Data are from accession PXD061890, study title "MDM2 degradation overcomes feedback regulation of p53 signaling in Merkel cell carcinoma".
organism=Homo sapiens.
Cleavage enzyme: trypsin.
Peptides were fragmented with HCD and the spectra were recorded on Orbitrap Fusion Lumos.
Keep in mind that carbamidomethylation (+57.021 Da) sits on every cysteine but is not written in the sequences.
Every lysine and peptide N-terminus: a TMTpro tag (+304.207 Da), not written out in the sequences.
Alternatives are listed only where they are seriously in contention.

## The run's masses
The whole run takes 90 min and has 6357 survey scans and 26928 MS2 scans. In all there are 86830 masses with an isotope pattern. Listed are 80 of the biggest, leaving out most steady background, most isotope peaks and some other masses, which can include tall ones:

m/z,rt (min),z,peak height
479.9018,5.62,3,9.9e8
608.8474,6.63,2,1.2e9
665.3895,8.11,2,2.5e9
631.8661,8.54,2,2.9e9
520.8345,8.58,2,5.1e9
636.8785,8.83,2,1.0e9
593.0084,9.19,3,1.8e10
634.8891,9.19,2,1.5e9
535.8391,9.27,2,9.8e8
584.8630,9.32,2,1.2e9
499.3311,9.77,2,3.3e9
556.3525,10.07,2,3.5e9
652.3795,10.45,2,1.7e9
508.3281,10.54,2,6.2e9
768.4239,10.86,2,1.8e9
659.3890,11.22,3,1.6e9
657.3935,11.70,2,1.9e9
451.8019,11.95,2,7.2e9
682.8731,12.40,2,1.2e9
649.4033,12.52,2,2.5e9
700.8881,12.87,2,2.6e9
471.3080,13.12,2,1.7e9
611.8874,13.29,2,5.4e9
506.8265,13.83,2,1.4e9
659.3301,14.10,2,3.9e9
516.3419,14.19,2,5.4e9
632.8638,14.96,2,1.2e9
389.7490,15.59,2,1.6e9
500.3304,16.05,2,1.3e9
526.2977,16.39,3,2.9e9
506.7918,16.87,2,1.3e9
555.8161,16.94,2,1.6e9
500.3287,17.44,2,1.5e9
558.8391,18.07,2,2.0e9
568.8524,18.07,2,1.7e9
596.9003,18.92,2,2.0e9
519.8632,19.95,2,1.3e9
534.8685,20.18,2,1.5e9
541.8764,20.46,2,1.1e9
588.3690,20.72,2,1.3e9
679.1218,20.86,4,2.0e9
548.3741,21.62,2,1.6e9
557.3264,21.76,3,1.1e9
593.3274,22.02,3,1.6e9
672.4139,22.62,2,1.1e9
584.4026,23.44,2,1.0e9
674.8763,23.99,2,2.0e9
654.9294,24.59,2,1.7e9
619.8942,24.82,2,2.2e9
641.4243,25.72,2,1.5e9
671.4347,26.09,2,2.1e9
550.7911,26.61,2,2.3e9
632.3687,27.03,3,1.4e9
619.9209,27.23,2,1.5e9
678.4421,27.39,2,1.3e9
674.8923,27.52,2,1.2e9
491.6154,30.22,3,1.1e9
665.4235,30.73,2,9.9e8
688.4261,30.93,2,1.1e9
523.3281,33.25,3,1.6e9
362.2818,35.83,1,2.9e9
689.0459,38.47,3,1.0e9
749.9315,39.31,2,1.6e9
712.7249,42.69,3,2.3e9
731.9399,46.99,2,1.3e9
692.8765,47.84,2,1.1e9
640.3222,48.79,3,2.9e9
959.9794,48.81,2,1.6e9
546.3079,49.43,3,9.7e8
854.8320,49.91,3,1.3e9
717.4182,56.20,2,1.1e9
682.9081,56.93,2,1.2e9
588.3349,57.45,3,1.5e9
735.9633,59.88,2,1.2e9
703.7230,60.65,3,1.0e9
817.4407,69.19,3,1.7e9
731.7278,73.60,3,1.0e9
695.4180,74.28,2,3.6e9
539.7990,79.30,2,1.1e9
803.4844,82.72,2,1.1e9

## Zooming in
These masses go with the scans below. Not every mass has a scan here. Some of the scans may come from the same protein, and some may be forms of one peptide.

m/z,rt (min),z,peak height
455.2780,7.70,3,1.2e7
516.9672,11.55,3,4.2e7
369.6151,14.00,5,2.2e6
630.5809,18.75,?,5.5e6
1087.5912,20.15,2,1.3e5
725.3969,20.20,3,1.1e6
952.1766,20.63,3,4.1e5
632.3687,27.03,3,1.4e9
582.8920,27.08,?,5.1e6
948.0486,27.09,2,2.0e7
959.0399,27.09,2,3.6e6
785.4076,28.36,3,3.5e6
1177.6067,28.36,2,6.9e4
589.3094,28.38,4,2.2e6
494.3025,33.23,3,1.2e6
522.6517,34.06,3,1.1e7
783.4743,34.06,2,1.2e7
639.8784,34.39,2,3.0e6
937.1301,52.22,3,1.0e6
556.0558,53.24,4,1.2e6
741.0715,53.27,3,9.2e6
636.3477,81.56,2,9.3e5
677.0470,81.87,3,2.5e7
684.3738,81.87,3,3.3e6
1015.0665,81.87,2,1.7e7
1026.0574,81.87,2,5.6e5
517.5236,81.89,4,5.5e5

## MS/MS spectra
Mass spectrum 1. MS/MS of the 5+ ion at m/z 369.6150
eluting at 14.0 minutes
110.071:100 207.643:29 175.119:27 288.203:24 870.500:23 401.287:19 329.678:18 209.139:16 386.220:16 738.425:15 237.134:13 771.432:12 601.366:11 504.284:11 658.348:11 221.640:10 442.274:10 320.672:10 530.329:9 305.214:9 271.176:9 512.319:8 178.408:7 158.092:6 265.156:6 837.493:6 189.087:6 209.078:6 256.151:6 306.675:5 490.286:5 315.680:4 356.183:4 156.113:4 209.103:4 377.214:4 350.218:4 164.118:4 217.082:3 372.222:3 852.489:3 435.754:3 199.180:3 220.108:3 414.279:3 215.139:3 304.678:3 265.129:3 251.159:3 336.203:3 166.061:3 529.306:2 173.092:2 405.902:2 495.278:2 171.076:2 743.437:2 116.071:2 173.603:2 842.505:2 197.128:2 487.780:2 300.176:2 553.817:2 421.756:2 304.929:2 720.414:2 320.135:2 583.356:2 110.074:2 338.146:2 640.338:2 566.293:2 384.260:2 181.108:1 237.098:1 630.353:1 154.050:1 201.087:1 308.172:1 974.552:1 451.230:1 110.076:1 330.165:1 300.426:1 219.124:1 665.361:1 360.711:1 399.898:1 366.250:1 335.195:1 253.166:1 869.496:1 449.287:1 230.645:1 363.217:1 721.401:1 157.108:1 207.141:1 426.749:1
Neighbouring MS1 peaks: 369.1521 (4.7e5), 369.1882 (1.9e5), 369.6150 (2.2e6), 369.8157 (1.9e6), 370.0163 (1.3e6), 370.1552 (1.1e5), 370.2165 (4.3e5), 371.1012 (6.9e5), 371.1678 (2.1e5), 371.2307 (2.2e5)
Annotated peaks: imm. H 110.071, y1-H2O 157.108, y1-NH3 158.092, int(AE-CO) 173.092, y1 175.119, int(HA-CO) 181.108, int(SE-CO) 189.087, int(AE) 201.087, int(HA) 209.103, int(VH-CO) 209.139, int(SE) 217.082, b1²⁺ 221.640, int(VH) 237.134, b2-H2O²⁺ 256.151, b2²⁺ 265.156, y2-NH3 271.176, y2 288.203, whole tag 305.214, int(VHA) 308.172, int(HAE-H2O) 320.135, b3-H2O²⁺ 320.672, b3²⁺ 329.678, int(SEL) 330.165, int(VHV) 336.203, int(HAE) 338.146, int(LVH) 350.218, y6-H2O²⁺ 360.711, b4-H2O²⁺ 377.214, y3-NH3 384.260, b4²⁺ 386.220, y3 401.287, a1 414.279, b5-H2O²⁺ 426.749, b5²⁺ 435.754, b1 442.274, int(LVHV) 449.287, int(HAEL) 451.230, y8²⁺ 487.780, b6-H2O²⁺ 495.278, b6²⁺ 504.284, y4-H2O 512.319, b2 529.306, y4 530.329, b7²⁺ 553.817, y5-H2O 583.356, y5 601.366, a3 630.353, b3-H2O 640.338, b3 658.348, y6-H2O 720.414, y6-NH3 721.401, y6 738.425, a4 743.437, b4 771.432, y7 837.493, a5 842.505, b5-H2O 852.489, b5 870.500, y8 974.552
Possible identities: {"HSELVHVHAELLR": "near certain"}
From: Huntingtin-interacting protein 1-related protein (HIP1R, O75146)

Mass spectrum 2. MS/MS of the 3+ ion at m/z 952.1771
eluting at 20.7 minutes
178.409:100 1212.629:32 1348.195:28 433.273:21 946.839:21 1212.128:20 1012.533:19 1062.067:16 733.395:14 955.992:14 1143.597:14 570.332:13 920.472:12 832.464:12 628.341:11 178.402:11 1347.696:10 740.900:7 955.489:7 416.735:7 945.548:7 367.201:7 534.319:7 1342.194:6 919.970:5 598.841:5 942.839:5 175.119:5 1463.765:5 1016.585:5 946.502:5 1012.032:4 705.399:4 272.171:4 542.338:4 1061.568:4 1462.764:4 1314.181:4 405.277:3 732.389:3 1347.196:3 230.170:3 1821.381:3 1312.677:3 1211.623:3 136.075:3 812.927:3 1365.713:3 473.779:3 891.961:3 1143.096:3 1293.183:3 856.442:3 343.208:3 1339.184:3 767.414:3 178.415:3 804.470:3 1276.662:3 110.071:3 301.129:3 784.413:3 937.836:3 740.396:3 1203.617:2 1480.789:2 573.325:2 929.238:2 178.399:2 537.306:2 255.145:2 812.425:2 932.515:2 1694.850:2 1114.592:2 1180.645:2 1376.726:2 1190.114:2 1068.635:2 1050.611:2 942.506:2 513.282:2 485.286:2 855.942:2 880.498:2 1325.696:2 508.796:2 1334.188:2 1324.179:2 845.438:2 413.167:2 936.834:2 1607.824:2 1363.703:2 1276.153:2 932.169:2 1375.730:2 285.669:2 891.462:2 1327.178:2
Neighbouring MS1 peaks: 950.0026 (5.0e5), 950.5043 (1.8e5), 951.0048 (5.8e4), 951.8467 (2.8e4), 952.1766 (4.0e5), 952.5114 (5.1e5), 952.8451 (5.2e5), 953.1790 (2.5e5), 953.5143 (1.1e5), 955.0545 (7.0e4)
Annotated peaks: imm. H 110.071, imm. Y 136.075, y1 175.119, y2-NH3 255.145, y2 272.171, b2²⁺ 285.669, y3 343.208, b3²⁺ 367.201, a1 405.277, int(PGEE) 413.167, b4²⁺ 416.735, b1 433.273, b6²⁺ 508.796, y5-H2O 513.282, y10²⁺ 534.319, b7²⁺ 537.306, a2 542.338, b2 570.332, y11²⁺ 598.841, y6 628.341, a3 705.399, b3 733.395, y14²⁺ 740.396, y7-NH3 767.414, a4 804.470, y16²⁺ 812.425, y16²⁺ M+1 812.927, b4 832.464, y17²⁺ 855.942, y17²⁺ M+1 856.442, y8-NH3 880.498, y18²⁺ 891.462, y18²⁺ M+1 891.961, y19²⁺ 919.970, b5 945.548, parent-NH3³⁺ 946.502, y20²⁺ 955.489, y20²⁺ M+1 955.992, y21²⁺ 1012.032, b6 1016.585, y10-NH3 1050.611, y22²⁺ 1061.568, y23²⁺ 1143.096, y24²⁺ 1211.623, y13-NH3 1365.713, b11 1375.730, b11 M+1 1376.726, y14-NH3 1462.764, y14-NH3 M+1 1463.765
Possible identities: {"QHYVLAGASGSPGEEVAIRPSTAPR": "near certain"}
From: Huntingtin-interacting protein 1-related protein (HIP1R, O75146)

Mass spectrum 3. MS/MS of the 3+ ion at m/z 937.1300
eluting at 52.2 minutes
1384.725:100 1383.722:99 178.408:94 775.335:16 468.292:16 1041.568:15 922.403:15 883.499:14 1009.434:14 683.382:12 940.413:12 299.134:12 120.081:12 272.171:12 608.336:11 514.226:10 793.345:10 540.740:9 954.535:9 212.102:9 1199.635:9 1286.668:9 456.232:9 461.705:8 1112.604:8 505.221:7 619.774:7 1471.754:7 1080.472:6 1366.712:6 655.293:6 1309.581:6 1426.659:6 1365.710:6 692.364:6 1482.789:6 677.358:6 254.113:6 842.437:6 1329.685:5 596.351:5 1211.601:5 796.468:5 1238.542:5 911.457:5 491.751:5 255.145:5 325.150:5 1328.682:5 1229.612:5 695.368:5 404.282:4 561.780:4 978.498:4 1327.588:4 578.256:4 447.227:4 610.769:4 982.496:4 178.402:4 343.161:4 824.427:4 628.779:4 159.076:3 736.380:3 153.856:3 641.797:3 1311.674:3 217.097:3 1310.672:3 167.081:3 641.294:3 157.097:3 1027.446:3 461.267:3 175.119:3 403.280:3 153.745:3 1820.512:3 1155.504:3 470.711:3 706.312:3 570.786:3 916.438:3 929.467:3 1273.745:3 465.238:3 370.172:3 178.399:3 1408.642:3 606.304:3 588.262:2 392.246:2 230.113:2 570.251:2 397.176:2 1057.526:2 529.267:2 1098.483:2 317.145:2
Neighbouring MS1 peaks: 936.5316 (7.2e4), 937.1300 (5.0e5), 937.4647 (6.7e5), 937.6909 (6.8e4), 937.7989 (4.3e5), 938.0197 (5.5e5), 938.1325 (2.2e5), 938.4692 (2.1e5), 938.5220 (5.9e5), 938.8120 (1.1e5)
Annotated peaks: imm. F 120.081, int(SA) 159.076, y1 175.119, int(AGT-H2O) 212.102, int(AGT) 230.113, y2-NH3 255.145, y2 272.171, int(SAGT) 317.145, int(PSSA) 343.161, b1 392.246, b2-H3PO4 461.267, y4 468.292, y5 596.351, b3-H3PO4 608.336, y6 683.382, y14²⁺ 692.364, b4-H3PO4 695.368, b3 706.312, b4-H2O 775.335, b4 793.345, y7 796.468, b5-H3PO4 842.437, y8 883.499, b5-H2O 922.403, b6-H3PO4 929.467, b5 940.413, y9 954.535, b6-H2O 1009.434, b6 1027.446, y10 1041.568, b8-H3PO4 1057.526, b7-H2O 1080.472, b7 1098.483, y11 1112.604, b8 1155.504, y12 1199.635, b10-H3PO4 1229.612, b9-H2O 1238.542, y13 1286.668, b10-H2O 1309.581, b10 1327.588, b11-H3PO4 1328.682, b11-H3PO4 M+1 1329.685, y14-H2O 1365.710, y14-H2O M+1 1366.712, y14 1383.722, y14 M+1 1384.725, b11-H2O 1408.642, b11 1426.659, y15 1482.789
Possible identities: {"SS(ph)FSFSAGTAVPSSASASLSQPVPR": "very likely"}
From: Lysine-specific demethylase RSBN1L (RSBN1L, Q6PCB5)

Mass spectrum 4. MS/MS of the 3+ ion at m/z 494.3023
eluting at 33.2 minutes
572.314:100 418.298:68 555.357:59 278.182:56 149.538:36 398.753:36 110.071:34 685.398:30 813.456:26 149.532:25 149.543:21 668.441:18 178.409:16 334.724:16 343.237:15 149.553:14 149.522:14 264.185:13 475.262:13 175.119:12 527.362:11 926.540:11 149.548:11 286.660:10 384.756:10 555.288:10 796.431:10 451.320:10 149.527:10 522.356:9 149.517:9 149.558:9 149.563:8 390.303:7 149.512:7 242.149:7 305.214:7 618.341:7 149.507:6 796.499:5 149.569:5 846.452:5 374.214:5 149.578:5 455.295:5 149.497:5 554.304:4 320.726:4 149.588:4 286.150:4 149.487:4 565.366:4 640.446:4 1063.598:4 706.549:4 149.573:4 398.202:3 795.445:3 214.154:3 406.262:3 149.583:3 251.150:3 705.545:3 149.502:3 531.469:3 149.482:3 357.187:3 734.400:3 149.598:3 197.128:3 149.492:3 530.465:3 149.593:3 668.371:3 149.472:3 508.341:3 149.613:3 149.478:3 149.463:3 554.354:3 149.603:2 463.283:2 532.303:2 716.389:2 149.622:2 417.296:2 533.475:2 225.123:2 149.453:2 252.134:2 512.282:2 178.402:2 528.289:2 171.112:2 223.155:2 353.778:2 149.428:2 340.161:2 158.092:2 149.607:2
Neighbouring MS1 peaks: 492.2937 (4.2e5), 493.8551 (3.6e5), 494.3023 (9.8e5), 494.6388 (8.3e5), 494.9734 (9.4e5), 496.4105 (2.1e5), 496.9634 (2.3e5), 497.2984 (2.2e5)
Annotated peaks: imm. H 110.071, y1-NH3 158.092, y1 175.119, int(LQ-CO) 214.154, int(HL-CO) 223.155, int(LQ) 242.149, int(HL) 251.150, b2²⁺ 278.182, y2-NH3 286.150, y5²⁺ 286.660, whole tag 305.214, b3²⁺ 334.724, y3-NH3 357.187, y3 374.214, a1 390.303, int(PTAQ) 398.202, b4²⁺ 398.753, b1 418.298, b5²⁺ 455.295, y4 475.262, a2 527.362, y9²⁺ 532.303, y5-H2O 554.304, y5-NH3 555.288, b2 555.357, y5 572.314, a3 640.446, y6-NH3 668.371, b3 668.441, y6 685.398, y7-H2O 795.445, y7-NH3 796.431, b4 796.499, y7 813.456, y8 926.540, y9 1063.598
Possible identities: {"LHLQLPTAQR": "near certain"}
From: TNF receptor-associated factor 6 (TRAF6, Q9Y4K3)

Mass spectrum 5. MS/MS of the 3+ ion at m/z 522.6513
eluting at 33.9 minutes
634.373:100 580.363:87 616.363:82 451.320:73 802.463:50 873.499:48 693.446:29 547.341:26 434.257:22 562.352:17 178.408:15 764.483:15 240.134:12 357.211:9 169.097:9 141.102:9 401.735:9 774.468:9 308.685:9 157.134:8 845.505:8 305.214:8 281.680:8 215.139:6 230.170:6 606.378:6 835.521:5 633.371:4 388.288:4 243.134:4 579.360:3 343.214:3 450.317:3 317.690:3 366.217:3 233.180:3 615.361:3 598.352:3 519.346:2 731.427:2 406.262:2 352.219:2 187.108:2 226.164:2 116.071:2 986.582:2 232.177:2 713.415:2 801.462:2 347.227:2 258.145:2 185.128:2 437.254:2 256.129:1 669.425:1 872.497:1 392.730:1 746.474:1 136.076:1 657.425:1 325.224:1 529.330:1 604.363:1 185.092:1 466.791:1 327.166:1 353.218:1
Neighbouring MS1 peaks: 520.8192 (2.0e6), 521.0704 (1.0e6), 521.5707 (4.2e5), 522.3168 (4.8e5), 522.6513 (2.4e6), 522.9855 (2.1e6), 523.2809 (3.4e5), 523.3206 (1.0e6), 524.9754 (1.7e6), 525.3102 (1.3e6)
Annotated peaks: int(PA-CO) 141.102, int(AL-CO) 157.134, int(PA) 169.097, int(SP) 185.092, int(AL) 185.128, int(LE-CO) 215.139, y1²⁺ 226.164, int(PAA) 240.134, int(LE) 243.134, int(SPA) 256.129, y2-H2O²⁺ 281.680, whole tag 305.214, int(SPAA) 327.166, y3²⁺ 347.227, int(PAAL) 353.218, a1 406.262, b1 434.257, y1 451.320, y6²⁺ 466.791, a2 519.346, b2-H2O 529.330, b2 547.341, y2-H2O 562.352, y2 580.363, a3 606.378, b3-H2O 616.363, b3 634.373, y3 693.446, b4-H2O 713.415, b4 731.427, y4-H2O 746.474, y4 764.483, a5 774.468, b5 802.463, y5 835.521, a6 845.505, b6 873.499, b7 986.582
Possible identities: {"ELSPAALEK": "near certain"}
From: Surfeit locus protein 6 (SURF6, O75683)

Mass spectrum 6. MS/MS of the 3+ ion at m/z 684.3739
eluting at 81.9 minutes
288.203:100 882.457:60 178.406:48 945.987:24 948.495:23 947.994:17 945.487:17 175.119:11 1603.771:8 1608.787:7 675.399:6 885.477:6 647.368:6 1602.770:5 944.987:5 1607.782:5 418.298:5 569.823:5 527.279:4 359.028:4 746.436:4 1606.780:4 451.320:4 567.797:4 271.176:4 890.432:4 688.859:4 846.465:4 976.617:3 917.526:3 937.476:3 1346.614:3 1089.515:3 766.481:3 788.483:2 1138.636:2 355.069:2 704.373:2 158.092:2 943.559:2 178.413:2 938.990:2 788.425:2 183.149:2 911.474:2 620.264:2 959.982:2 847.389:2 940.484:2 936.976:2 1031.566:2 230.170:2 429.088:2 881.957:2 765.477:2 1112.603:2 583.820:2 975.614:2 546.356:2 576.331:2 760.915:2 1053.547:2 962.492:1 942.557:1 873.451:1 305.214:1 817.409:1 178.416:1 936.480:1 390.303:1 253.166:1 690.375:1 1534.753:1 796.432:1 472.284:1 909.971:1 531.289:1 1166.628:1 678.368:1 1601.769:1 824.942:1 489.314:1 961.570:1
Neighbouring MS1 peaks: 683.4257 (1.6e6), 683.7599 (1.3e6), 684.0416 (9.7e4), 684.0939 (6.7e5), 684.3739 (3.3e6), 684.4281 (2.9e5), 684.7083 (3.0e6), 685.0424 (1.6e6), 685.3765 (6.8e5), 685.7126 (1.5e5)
Annotated peaks: y1-NH3 158.092, y1 175.119, y2-NH3 271.176, y2 288.203, whole tag 305.214, a1 390.303, b1 418.298, y5 531.289, b2 546.356, b3 675.399, parent-H2O³⁺ 678.368, y13²⁺ 688.859, y8 788.425, b4 788.483, y15²⁺ 817.409, y9 885.477, b6 1053.547, y11 1112.603, a7 1138.636, b7 1166.628
Possible identities: {"IQELENLPGSLAGDLR and a sodium ion in place of a proton (+21.982 Da), position not fixed by the fragments": "very likely"}
From: SWI/SNF-related matrix-associated actin-dependent regulator of chromatin subfamily A member 4 (SMARCA4, P51532)

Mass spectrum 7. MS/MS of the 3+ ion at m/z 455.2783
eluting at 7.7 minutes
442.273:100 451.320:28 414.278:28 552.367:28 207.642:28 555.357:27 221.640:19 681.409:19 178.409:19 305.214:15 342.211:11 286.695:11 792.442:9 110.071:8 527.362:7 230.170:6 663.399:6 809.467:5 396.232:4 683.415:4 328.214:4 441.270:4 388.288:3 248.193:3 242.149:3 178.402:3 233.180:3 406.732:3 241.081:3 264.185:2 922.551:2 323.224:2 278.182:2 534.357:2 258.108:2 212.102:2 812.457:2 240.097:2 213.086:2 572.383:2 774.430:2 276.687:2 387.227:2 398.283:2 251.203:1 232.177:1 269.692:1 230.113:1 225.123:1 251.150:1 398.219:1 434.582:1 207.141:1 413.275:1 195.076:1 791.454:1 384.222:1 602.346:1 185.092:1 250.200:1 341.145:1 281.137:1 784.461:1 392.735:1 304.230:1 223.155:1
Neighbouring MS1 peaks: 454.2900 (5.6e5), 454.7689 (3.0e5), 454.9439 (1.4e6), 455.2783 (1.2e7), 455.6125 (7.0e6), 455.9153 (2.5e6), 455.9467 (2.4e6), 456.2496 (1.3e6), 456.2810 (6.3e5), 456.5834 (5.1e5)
Annotated peaks: no assignments
Possible identities: no confident match

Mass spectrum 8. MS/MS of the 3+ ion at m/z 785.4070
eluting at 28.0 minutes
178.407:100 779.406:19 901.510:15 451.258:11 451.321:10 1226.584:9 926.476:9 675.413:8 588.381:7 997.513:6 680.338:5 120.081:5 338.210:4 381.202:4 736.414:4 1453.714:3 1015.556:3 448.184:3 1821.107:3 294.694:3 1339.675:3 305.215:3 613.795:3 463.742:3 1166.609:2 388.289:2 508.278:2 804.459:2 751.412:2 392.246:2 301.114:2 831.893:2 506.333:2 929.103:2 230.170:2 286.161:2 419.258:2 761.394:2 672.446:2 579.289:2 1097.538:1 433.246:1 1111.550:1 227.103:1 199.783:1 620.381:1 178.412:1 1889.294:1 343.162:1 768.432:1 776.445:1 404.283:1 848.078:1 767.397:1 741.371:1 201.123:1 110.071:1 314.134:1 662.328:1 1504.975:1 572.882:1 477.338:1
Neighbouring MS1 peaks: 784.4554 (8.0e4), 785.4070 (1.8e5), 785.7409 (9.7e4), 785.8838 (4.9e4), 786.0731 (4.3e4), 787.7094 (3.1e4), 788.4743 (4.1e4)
Annotated peaks: imm. H 110.071, imm. F 120.081, int(TV) 201.123, int(PE) 227.103, y2²⁺ 294.694, int(AND) 301.114, whole tag 305.215, int(PES) 314.134, y3²⁺ 338.210, int(NDL) 343.162, b1 419.258, int(FAND) 448.184, y5²⁺ 451.258, y1 451.321, y6²⁺ 508.278, b2 579.289, y2 588.381, b3-H2O 662.328, y3 675.413, b3 680.338, a4 751.412, b4-H2O 761.394, b4 779.406, y4 804.459, y5 901.510, b5 926.476, b6 997.513, y6 1015.556, b7 1111.550, b8 1226.584, b9 1339.675, b10 1453.714
Possible identities: {"NCTVFANDLNPESHK": "near certain"}
From: tRNA (guanine(37)-N(1))-methyltransferase (TRMT5, Q32P41)

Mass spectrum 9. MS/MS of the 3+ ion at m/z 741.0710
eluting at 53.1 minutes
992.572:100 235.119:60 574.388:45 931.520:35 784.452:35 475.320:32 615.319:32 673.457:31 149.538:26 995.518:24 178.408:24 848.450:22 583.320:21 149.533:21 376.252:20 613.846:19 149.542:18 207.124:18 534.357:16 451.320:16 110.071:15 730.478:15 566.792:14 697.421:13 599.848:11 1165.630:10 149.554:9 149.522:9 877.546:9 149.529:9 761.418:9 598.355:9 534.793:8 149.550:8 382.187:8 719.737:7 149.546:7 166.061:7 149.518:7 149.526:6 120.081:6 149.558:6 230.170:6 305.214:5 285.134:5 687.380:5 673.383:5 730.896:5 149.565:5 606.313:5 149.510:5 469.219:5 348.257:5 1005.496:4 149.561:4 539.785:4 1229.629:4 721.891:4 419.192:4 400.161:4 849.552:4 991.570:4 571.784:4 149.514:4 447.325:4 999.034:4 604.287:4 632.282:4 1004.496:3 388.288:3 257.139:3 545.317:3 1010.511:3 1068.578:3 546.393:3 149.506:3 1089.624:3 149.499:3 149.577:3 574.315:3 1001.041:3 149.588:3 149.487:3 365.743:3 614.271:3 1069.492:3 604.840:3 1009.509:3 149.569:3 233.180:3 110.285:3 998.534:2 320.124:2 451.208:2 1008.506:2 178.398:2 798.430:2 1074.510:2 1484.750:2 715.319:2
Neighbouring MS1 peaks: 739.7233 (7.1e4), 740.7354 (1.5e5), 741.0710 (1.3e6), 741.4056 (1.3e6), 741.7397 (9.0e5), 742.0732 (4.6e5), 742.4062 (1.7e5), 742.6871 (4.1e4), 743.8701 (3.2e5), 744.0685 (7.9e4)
Annotated peaks: imm. H 110.071, imm. F 120.081, int(PH-CO) 207.124, int(PH) 235.119, int(HF-CO) 257.139, int(HF) 285.134, whole tag 305.214, int(GFD) 320.124, a1 348.257, b1 376.252, int(PHF) 382.187, int(VGFD) 419.192, a2 447.325, y1 451.320, int(PHFS) 469.219, b2 475.320, y2-CH4SO 534.357, y6-CH4SO²⁺ 534.793, a3 546.393, y6²⁺ 566.792, b3 574.388, y7-CH4SO²⁺ 583.320, y2 598.355, b9-H2O²⁺ 604.840, y7-H2O²⁺ 606.313, b9²⁺ 613.846, y7²⁺ 615.319, int(PHFSY) 632.282, b4 673.457, b10²⁺ 687.380, y3-CH4SO 697.421, parent-CH4SO³⁺ 719.737, b11-H2O²⁺ 721.891, b5 730.478, b11²⁺ 730.896, y3 761.418, y4-CH4SO 784.452, y4 848.450, a6 849.552, b6 877.546, y5-CH4SO 931.520, b7 992.572, y5 995.518, y6-CH4SO 1068.578, b8 1089.624, y7-CH4SO 1165.630, y7 1229.629, y10-CH4SO 1484.750
Possible identities: {"AVVVGFDPHFSYM(ox)K": "near certain"}
From: Glycerol-3-phosphate phosphatase (PGP, A6NDG6)

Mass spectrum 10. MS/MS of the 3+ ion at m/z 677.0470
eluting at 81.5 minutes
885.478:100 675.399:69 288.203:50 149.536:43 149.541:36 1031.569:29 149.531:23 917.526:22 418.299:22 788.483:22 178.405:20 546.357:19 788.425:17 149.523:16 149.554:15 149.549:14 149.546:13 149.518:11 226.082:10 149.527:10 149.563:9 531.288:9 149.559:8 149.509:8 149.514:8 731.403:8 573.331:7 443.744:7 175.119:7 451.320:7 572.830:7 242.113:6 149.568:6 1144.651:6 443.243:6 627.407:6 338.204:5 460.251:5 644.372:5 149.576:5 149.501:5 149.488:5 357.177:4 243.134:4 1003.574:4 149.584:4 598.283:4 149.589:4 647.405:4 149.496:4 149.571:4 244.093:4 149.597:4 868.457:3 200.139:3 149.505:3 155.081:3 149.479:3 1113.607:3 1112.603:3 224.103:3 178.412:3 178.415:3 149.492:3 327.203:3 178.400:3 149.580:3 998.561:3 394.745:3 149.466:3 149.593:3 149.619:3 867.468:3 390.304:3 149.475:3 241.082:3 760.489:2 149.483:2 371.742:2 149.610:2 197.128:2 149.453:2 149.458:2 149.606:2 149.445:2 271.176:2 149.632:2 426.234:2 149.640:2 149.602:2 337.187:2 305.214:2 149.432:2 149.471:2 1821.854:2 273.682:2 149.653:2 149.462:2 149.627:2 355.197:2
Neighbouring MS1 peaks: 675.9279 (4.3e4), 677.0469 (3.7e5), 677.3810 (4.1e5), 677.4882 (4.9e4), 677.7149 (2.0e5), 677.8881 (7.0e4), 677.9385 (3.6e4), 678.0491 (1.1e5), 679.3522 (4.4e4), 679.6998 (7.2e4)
Relative to scan 6, this peptide measures about 21.98 Da lighter. Recurring here: that scan's b3, b4, y1, y2, y5, y8, y9 and y11. Shifted by that mass: that scan's b6 to 1031.569, b7 to 1144.651.
Annotated peaks: int(PG) 155.081, y1 175.119, int(PGS-H2O) 224.103, int(EN-H2O) 226.082, int(PGS) 242.113, int(EL) 243.134, int(EN) 244.093, y2-NH3 271.176, y2 288.203, whole tag 305.214, int(LPGS) 355.197, int(LEN) 357.177, a1 390.304, b1 418.299, int(PGSLA) 426.234, y9²⁺ 443.243, y4 460.251, y5 531.288, b2 546.357, y6 644.372, a3 647.405, b3 675.399, y7 731.403, a4 760.489, y8 788.425, b4 788.483, y9-H2O 867.468, y9-NH3 868.457, y9 885.478, b5 917.526, y10 998.561, a6 1003.574, b6 1031.569, y11 1112.603, y11 M+1 1113.607, b7 1144.651
Possible identities: {"IQELENLPGSLAGDLR": "near certain"}
From: SWI/SNF-related matrix-associated actin-dependent regulator of chromatin subfamily A member 4 (SMARCA4, P51532)

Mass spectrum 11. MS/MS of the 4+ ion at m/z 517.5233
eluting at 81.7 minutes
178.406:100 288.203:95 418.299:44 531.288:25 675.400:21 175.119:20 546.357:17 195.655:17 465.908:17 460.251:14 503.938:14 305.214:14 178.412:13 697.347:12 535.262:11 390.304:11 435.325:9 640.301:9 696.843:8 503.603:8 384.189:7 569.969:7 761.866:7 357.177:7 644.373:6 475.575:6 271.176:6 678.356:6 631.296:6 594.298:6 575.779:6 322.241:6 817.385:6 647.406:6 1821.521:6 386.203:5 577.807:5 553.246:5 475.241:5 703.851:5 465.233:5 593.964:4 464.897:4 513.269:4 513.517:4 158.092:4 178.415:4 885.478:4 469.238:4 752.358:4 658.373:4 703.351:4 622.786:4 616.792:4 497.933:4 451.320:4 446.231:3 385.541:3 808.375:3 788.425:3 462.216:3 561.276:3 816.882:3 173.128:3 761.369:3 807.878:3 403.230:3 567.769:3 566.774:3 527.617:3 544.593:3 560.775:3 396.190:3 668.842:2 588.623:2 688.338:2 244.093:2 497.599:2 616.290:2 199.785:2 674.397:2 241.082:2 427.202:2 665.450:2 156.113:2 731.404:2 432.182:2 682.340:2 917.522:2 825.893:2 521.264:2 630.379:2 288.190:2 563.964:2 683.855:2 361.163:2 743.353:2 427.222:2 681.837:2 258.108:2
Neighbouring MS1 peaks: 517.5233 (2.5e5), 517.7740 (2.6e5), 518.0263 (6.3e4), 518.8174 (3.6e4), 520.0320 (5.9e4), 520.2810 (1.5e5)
Annotated peaks: no assignments
Possible identities: no confident match

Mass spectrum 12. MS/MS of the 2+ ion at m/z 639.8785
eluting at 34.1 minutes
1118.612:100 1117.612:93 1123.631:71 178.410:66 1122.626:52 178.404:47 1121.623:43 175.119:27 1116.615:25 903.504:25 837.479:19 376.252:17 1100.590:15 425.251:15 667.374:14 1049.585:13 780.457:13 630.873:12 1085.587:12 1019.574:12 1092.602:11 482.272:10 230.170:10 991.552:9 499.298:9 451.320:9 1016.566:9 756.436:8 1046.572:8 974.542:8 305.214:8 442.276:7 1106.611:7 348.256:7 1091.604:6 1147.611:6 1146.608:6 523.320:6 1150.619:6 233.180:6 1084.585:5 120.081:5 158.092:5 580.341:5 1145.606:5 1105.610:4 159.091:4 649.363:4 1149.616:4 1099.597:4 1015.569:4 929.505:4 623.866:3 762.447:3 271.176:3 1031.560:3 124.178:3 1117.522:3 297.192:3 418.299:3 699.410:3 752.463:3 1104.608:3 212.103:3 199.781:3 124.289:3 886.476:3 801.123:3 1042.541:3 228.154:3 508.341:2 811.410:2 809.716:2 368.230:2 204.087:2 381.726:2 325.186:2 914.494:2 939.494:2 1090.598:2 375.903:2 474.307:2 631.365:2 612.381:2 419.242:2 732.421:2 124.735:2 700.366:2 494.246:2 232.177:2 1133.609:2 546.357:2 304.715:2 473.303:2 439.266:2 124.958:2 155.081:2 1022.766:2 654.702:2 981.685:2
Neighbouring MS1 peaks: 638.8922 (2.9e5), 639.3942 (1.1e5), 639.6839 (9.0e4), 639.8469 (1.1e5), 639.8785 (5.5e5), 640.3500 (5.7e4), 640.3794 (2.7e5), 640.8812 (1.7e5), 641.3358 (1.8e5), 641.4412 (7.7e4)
Annotated peaks: imm. F 120.081, y1-NH3 158.092, y1 175.119, int(GPG) 212.103, y2-NH3 271.176, whole tag 305.214, int(LGPG) 325.186, a1 348.256, b1 376.252, y4-NH3 425.251, y4 442.276, y5-NH3 482.272, y5 499.298, b2 523.320, b3 580.341, y6 612.381, parent-H2O²⁺ 630.873, parent-NH3²⁺ 631.365, b4-H2O 649.363, b4 667.374, y7 699.410, a5 752.463, y8 756.436, b5-H2O 762.447, b5 780.457, b6 837.479, y9-NH3 886.476, y9 903.504, b8 991.552
Possible identities: {"AFGSLGPGLR": "near certain"}
From: Melanoma-associated antigen D4 (MAGED4, Q96JG8)

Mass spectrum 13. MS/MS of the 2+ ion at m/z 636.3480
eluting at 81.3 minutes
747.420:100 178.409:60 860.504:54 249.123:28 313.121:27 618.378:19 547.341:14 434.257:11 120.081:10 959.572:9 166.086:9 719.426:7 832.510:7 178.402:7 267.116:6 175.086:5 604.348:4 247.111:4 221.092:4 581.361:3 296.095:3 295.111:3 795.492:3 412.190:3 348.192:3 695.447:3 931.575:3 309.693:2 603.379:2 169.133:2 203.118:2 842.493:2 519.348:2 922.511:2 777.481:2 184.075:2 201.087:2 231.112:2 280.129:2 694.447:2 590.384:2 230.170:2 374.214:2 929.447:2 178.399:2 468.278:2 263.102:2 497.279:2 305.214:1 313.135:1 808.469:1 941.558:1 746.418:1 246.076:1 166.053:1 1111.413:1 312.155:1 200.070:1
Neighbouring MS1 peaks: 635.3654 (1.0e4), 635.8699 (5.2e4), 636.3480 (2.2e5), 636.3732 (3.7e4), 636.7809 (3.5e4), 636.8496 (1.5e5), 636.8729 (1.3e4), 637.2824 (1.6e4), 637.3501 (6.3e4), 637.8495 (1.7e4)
Annotated peaks: imm. F 120.081, y1 166.086, int(AE) 201.087, int(VM(ox)) 247.111, y2-CH4SO 249.123, y2-H2O 295.111, whole tag 305.214, y2 313.121, y3-CH4SO 348.192, y3 412.190, b1 434.257, a2 519.348, b2 547.341, a3 590.384, parent-CH4SO²⁺ 604.348, b3 618.378, a4 719.426, b4 747.420, a5 832.510, b5-H2O 842.493, b5 860.504, a6 931.575, b6-H2O 941.558, b6 959.572
Possible identities: {"ELAELVM(ox)F": "near certain"}
From: Protein SDA1 homolog (SDAD1, Q9NVU7)

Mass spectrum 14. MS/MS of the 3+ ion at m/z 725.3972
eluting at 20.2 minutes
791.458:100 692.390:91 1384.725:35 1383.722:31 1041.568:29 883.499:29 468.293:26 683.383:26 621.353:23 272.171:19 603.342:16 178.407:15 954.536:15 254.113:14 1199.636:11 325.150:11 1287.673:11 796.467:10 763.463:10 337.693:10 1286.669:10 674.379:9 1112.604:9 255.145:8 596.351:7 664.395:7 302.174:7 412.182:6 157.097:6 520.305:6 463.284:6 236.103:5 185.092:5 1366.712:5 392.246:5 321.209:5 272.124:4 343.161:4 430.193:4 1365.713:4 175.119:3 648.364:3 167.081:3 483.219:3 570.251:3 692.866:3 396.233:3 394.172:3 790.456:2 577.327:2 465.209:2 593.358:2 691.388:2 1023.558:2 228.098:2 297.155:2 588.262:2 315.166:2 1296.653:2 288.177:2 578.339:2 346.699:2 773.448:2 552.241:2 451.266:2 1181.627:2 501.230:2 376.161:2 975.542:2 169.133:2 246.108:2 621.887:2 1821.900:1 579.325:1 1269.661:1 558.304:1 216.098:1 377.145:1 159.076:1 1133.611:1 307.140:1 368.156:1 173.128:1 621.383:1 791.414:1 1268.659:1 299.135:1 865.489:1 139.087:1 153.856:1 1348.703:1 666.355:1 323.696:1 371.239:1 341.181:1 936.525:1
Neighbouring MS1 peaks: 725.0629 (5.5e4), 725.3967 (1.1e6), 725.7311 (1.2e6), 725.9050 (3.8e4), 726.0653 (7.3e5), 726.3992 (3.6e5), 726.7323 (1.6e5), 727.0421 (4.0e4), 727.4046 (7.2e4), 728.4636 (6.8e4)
Against scan 3, this peptide measures about 635.20 Da lighter. Recurring here: that scan's y7, y8, y9, y10, y11, y12, y13 and y14. Moved by the same mass: that scan's b7 to 463.284 (b2 here), b8 to 520.305 (b3 here), b10 to 692.390 (b5 here), b11 to 791.458 (b6 here).
Annotated peaks: int(PS-CO) 157.097, int(GT) 159.076, int(PS-H2O) 167.081, y1 175.119, int(PS) 185.092, int(SQ) 216.098, int(SSA-H2O) 228.098, int(SSA) 246.108, int(PSS-H2O) 254.113, y2-NH3 255.145, int(PSS) 272.124, y2 272.171, int(PSSA) 343.161, y3 371.239, b1 392.246, int(PSSAS) 430.193, y4-NH3 451.266, b2 463.284, y4 468.293, int(PSSASA) 501.230, b3 520.305, y5-NH3 579.325, a4 593.358, y5 596.351, b4-H2O 603.342, b4 621.353, a5 664.395, y6-NH3 666.355, b5-H2O 674.379, y6 683.383, b5 692.390, a6 763.463, b6-H2O 773.448, b6 791.458, y7 796.467, y8-H2O 865.489, y8 883.499, y9-H2O 936.525, y9 954.536, b8 975.542, y10-H2O 1023.558, y10 1041.568, y11 1112.604, b10 1133.611, y12-H2O 1181.627, y12 1199.636, y13-H2O 1268.659, y13-H2O M+1 1269.661, y13 1286.669, y13 M+1 1287.673, y14-H2O 1365.713, y14-H2O M+1 1366.712, y14 1383.722, y14 M+1 1384.725
Possible identities: {"SAGTAVPSSASASLSQPVPR": "near certain"}
From: Lysine-specific demethylase RSBN1L (RSBN1L, Q6PCB5)

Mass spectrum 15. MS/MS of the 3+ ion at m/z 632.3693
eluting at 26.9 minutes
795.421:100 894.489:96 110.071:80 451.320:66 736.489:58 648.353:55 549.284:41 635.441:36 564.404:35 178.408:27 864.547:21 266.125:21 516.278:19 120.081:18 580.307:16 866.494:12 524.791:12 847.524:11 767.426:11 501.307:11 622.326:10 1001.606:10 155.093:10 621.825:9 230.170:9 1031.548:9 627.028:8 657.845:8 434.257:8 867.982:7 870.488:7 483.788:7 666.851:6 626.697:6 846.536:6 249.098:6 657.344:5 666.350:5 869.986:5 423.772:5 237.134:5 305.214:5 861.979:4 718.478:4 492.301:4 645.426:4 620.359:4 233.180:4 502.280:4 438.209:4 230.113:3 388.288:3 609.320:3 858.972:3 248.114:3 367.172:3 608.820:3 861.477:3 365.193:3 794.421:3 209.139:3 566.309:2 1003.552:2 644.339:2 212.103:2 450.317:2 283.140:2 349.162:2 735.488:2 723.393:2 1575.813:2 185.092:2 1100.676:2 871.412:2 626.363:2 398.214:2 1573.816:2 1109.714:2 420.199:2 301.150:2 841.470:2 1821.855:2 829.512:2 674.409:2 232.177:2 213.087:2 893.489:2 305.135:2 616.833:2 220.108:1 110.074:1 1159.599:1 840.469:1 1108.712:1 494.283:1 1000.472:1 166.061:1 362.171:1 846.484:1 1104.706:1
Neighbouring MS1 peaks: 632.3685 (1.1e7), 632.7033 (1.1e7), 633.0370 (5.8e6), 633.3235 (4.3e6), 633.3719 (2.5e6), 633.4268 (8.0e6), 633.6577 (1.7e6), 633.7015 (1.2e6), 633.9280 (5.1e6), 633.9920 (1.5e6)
Annotated peaks: imm. H 110.071, imm. F 120.081, int(VH-CO) 209.139, int(QT-H2O) 212.103, int(QT) 230.113, int(VH) 237.134, int(HQ) 266.125, int(QTA-H2O) 283.140, int(QTA) 301.150, whole tag 305.214, int(HQT-H2O) 349.162, int(DVF) 362.171, int(VHQ) 365.193, int(HQT) 367.172, y5-H2O²⁺ 423.772, b1 434.257, int(HQTA) 438.209, y1 451.320, y6-H2O²⁺ 492.301, y6²⁺ 501.307, b6²⁺ 516.278, b2 549.284, y2 564.404, b7²⁺ 580.307, a3 620.359, b8-H2O²⁺ 621.825, b8-H2O²⁺ M+1 622.326, parent-H2O³⁺ 626.363, parent-NH3³⁺ 626.697, parent-NH3³⁺ M+1 627.028, y3 635.441, b3 648.353, b9-H2O²⁺ 657.344, b9-H2O²⁺ M+1 657.845, b9²⁺ 666.350, b9²⁺ M+1 666.851, y4-H2O 718.478, y4 736.489, a4 767.426, b4 795.421, y5-H2O 846.536, y5-NH3 847.524, y5 864.547, a5 866.494, b5 894.489, y6 1001.606, a6 1003.552, b6 1031.548, y7 1100.676, b7 1159.599
Possible identities: {"EDVFVHQTAIK": "near certain"}
From: Y-box-binding protein 1 (YBX1, P67809) (or a close relative)

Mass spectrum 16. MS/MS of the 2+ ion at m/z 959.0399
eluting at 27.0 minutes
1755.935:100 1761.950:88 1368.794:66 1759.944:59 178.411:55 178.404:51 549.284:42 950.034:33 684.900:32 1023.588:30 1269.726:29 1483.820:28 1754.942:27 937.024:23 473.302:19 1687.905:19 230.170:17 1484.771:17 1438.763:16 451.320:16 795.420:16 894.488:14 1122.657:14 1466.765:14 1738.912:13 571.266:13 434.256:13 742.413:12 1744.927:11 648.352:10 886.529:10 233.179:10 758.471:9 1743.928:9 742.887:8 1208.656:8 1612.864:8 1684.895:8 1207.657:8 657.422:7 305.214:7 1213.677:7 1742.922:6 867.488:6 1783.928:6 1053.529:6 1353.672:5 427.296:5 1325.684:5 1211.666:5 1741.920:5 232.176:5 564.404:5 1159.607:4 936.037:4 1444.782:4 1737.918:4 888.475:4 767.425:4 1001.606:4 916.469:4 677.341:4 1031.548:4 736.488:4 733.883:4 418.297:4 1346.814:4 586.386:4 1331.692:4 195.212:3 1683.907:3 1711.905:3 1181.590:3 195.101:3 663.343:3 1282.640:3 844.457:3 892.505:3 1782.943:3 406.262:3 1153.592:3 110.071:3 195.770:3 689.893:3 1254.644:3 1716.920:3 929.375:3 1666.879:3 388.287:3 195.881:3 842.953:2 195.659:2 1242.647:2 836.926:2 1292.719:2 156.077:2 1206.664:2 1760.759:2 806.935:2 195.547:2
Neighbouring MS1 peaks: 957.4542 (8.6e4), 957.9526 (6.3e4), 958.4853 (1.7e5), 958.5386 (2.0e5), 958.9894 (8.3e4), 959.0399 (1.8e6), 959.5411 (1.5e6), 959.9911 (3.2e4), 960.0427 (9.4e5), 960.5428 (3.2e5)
Annotated peaks: no assignments
Possible identities: not identified

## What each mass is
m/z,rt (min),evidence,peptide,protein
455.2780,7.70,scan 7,not assigned,-
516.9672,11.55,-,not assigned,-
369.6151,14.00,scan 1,HSELVHVHAELLR,HIP1R
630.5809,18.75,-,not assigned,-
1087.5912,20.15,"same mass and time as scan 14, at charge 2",SAGTAVPSSASASLSQPVPR,RSBN1L
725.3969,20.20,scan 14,SAGTAVPSSASASLSQPVPR,RSBN1L
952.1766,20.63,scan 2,QHYVLAGASGSPGEEVAIRPSTAPR,HIP1R
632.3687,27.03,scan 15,EDVFVHQTAIK,YBX1 (or a close relative)
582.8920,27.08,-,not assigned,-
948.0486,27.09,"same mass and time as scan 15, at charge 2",EDVFVHQTAIK,YBX1 (or a close relative)
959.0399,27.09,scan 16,not assigned,-
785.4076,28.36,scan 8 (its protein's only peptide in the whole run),NCTVFANDLNPESHK,TRMT5 (rests on one peptide)
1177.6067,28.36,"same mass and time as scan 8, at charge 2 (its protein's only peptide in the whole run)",NCTVFANDLNPESHK,TRMT5 (rests on one peptide)
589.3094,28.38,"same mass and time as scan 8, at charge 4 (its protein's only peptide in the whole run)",NCTVFANDLNPESHK,TRMT5 (rests on one peptide)
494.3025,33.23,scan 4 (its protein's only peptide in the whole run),LHLQLPTAQR,TRAF6 (rests on one peptide)
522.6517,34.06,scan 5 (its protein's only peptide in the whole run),ELSPAALEK,SURF6 (rests on one peptide)
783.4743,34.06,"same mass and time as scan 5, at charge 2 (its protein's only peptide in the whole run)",ELSPAALEK,SURF6 (rests on one peptide)
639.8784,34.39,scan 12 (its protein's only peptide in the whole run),AFGSLGPGLR,MAGED4 (rests on one peptide)
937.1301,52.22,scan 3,SS(ph)FSFSAGTAVPSSASASLSQPVPR,RSBN1L
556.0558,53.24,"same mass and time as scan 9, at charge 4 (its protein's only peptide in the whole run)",AVVVGFDPHFSYM(ox)K,PGP (rests on one peptide)
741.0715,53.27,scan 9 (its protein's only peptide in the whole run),AVVVGFDPHFSYM(ox)K,PGP (rests on one peptide)
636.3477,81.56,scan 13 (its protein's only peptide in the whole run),ELAELVM(ox)F,SDAD1 (rests on one peptide)
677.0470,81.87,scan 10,IQELENLPGSLAGDLR,SMARCA4
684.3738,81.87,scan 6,IQELENLPGSLAGDLR with a sodium ion in place of a proton (+21.982 Da) (unlocalised),SMARCA4
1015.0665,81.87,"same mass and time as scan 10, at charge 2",IQELENLPGSLAGDLR,SMARCA4
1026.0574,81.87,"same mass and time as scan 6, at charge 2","IQELENLPGSLAGDLR and a sodium ion in place of a proton (+21.982 Da), position not fixed by the fragments",SMARCA4
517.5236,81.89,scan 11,not assigned,-

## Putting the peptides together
- Scans 1 and 2: 2 peptides of Huntingtin-interacting protein 1-related protein (HIP1R, O75146). These scans cover residues 454-466 and 1007-1031 of its 1068 residues.
- Scans 3 and 14: 2 peptides of Lysine-specific demethylase RSBN1L (RSBN1L, Q6PCB5). These scans cover residues 102-126 of its 846 residues.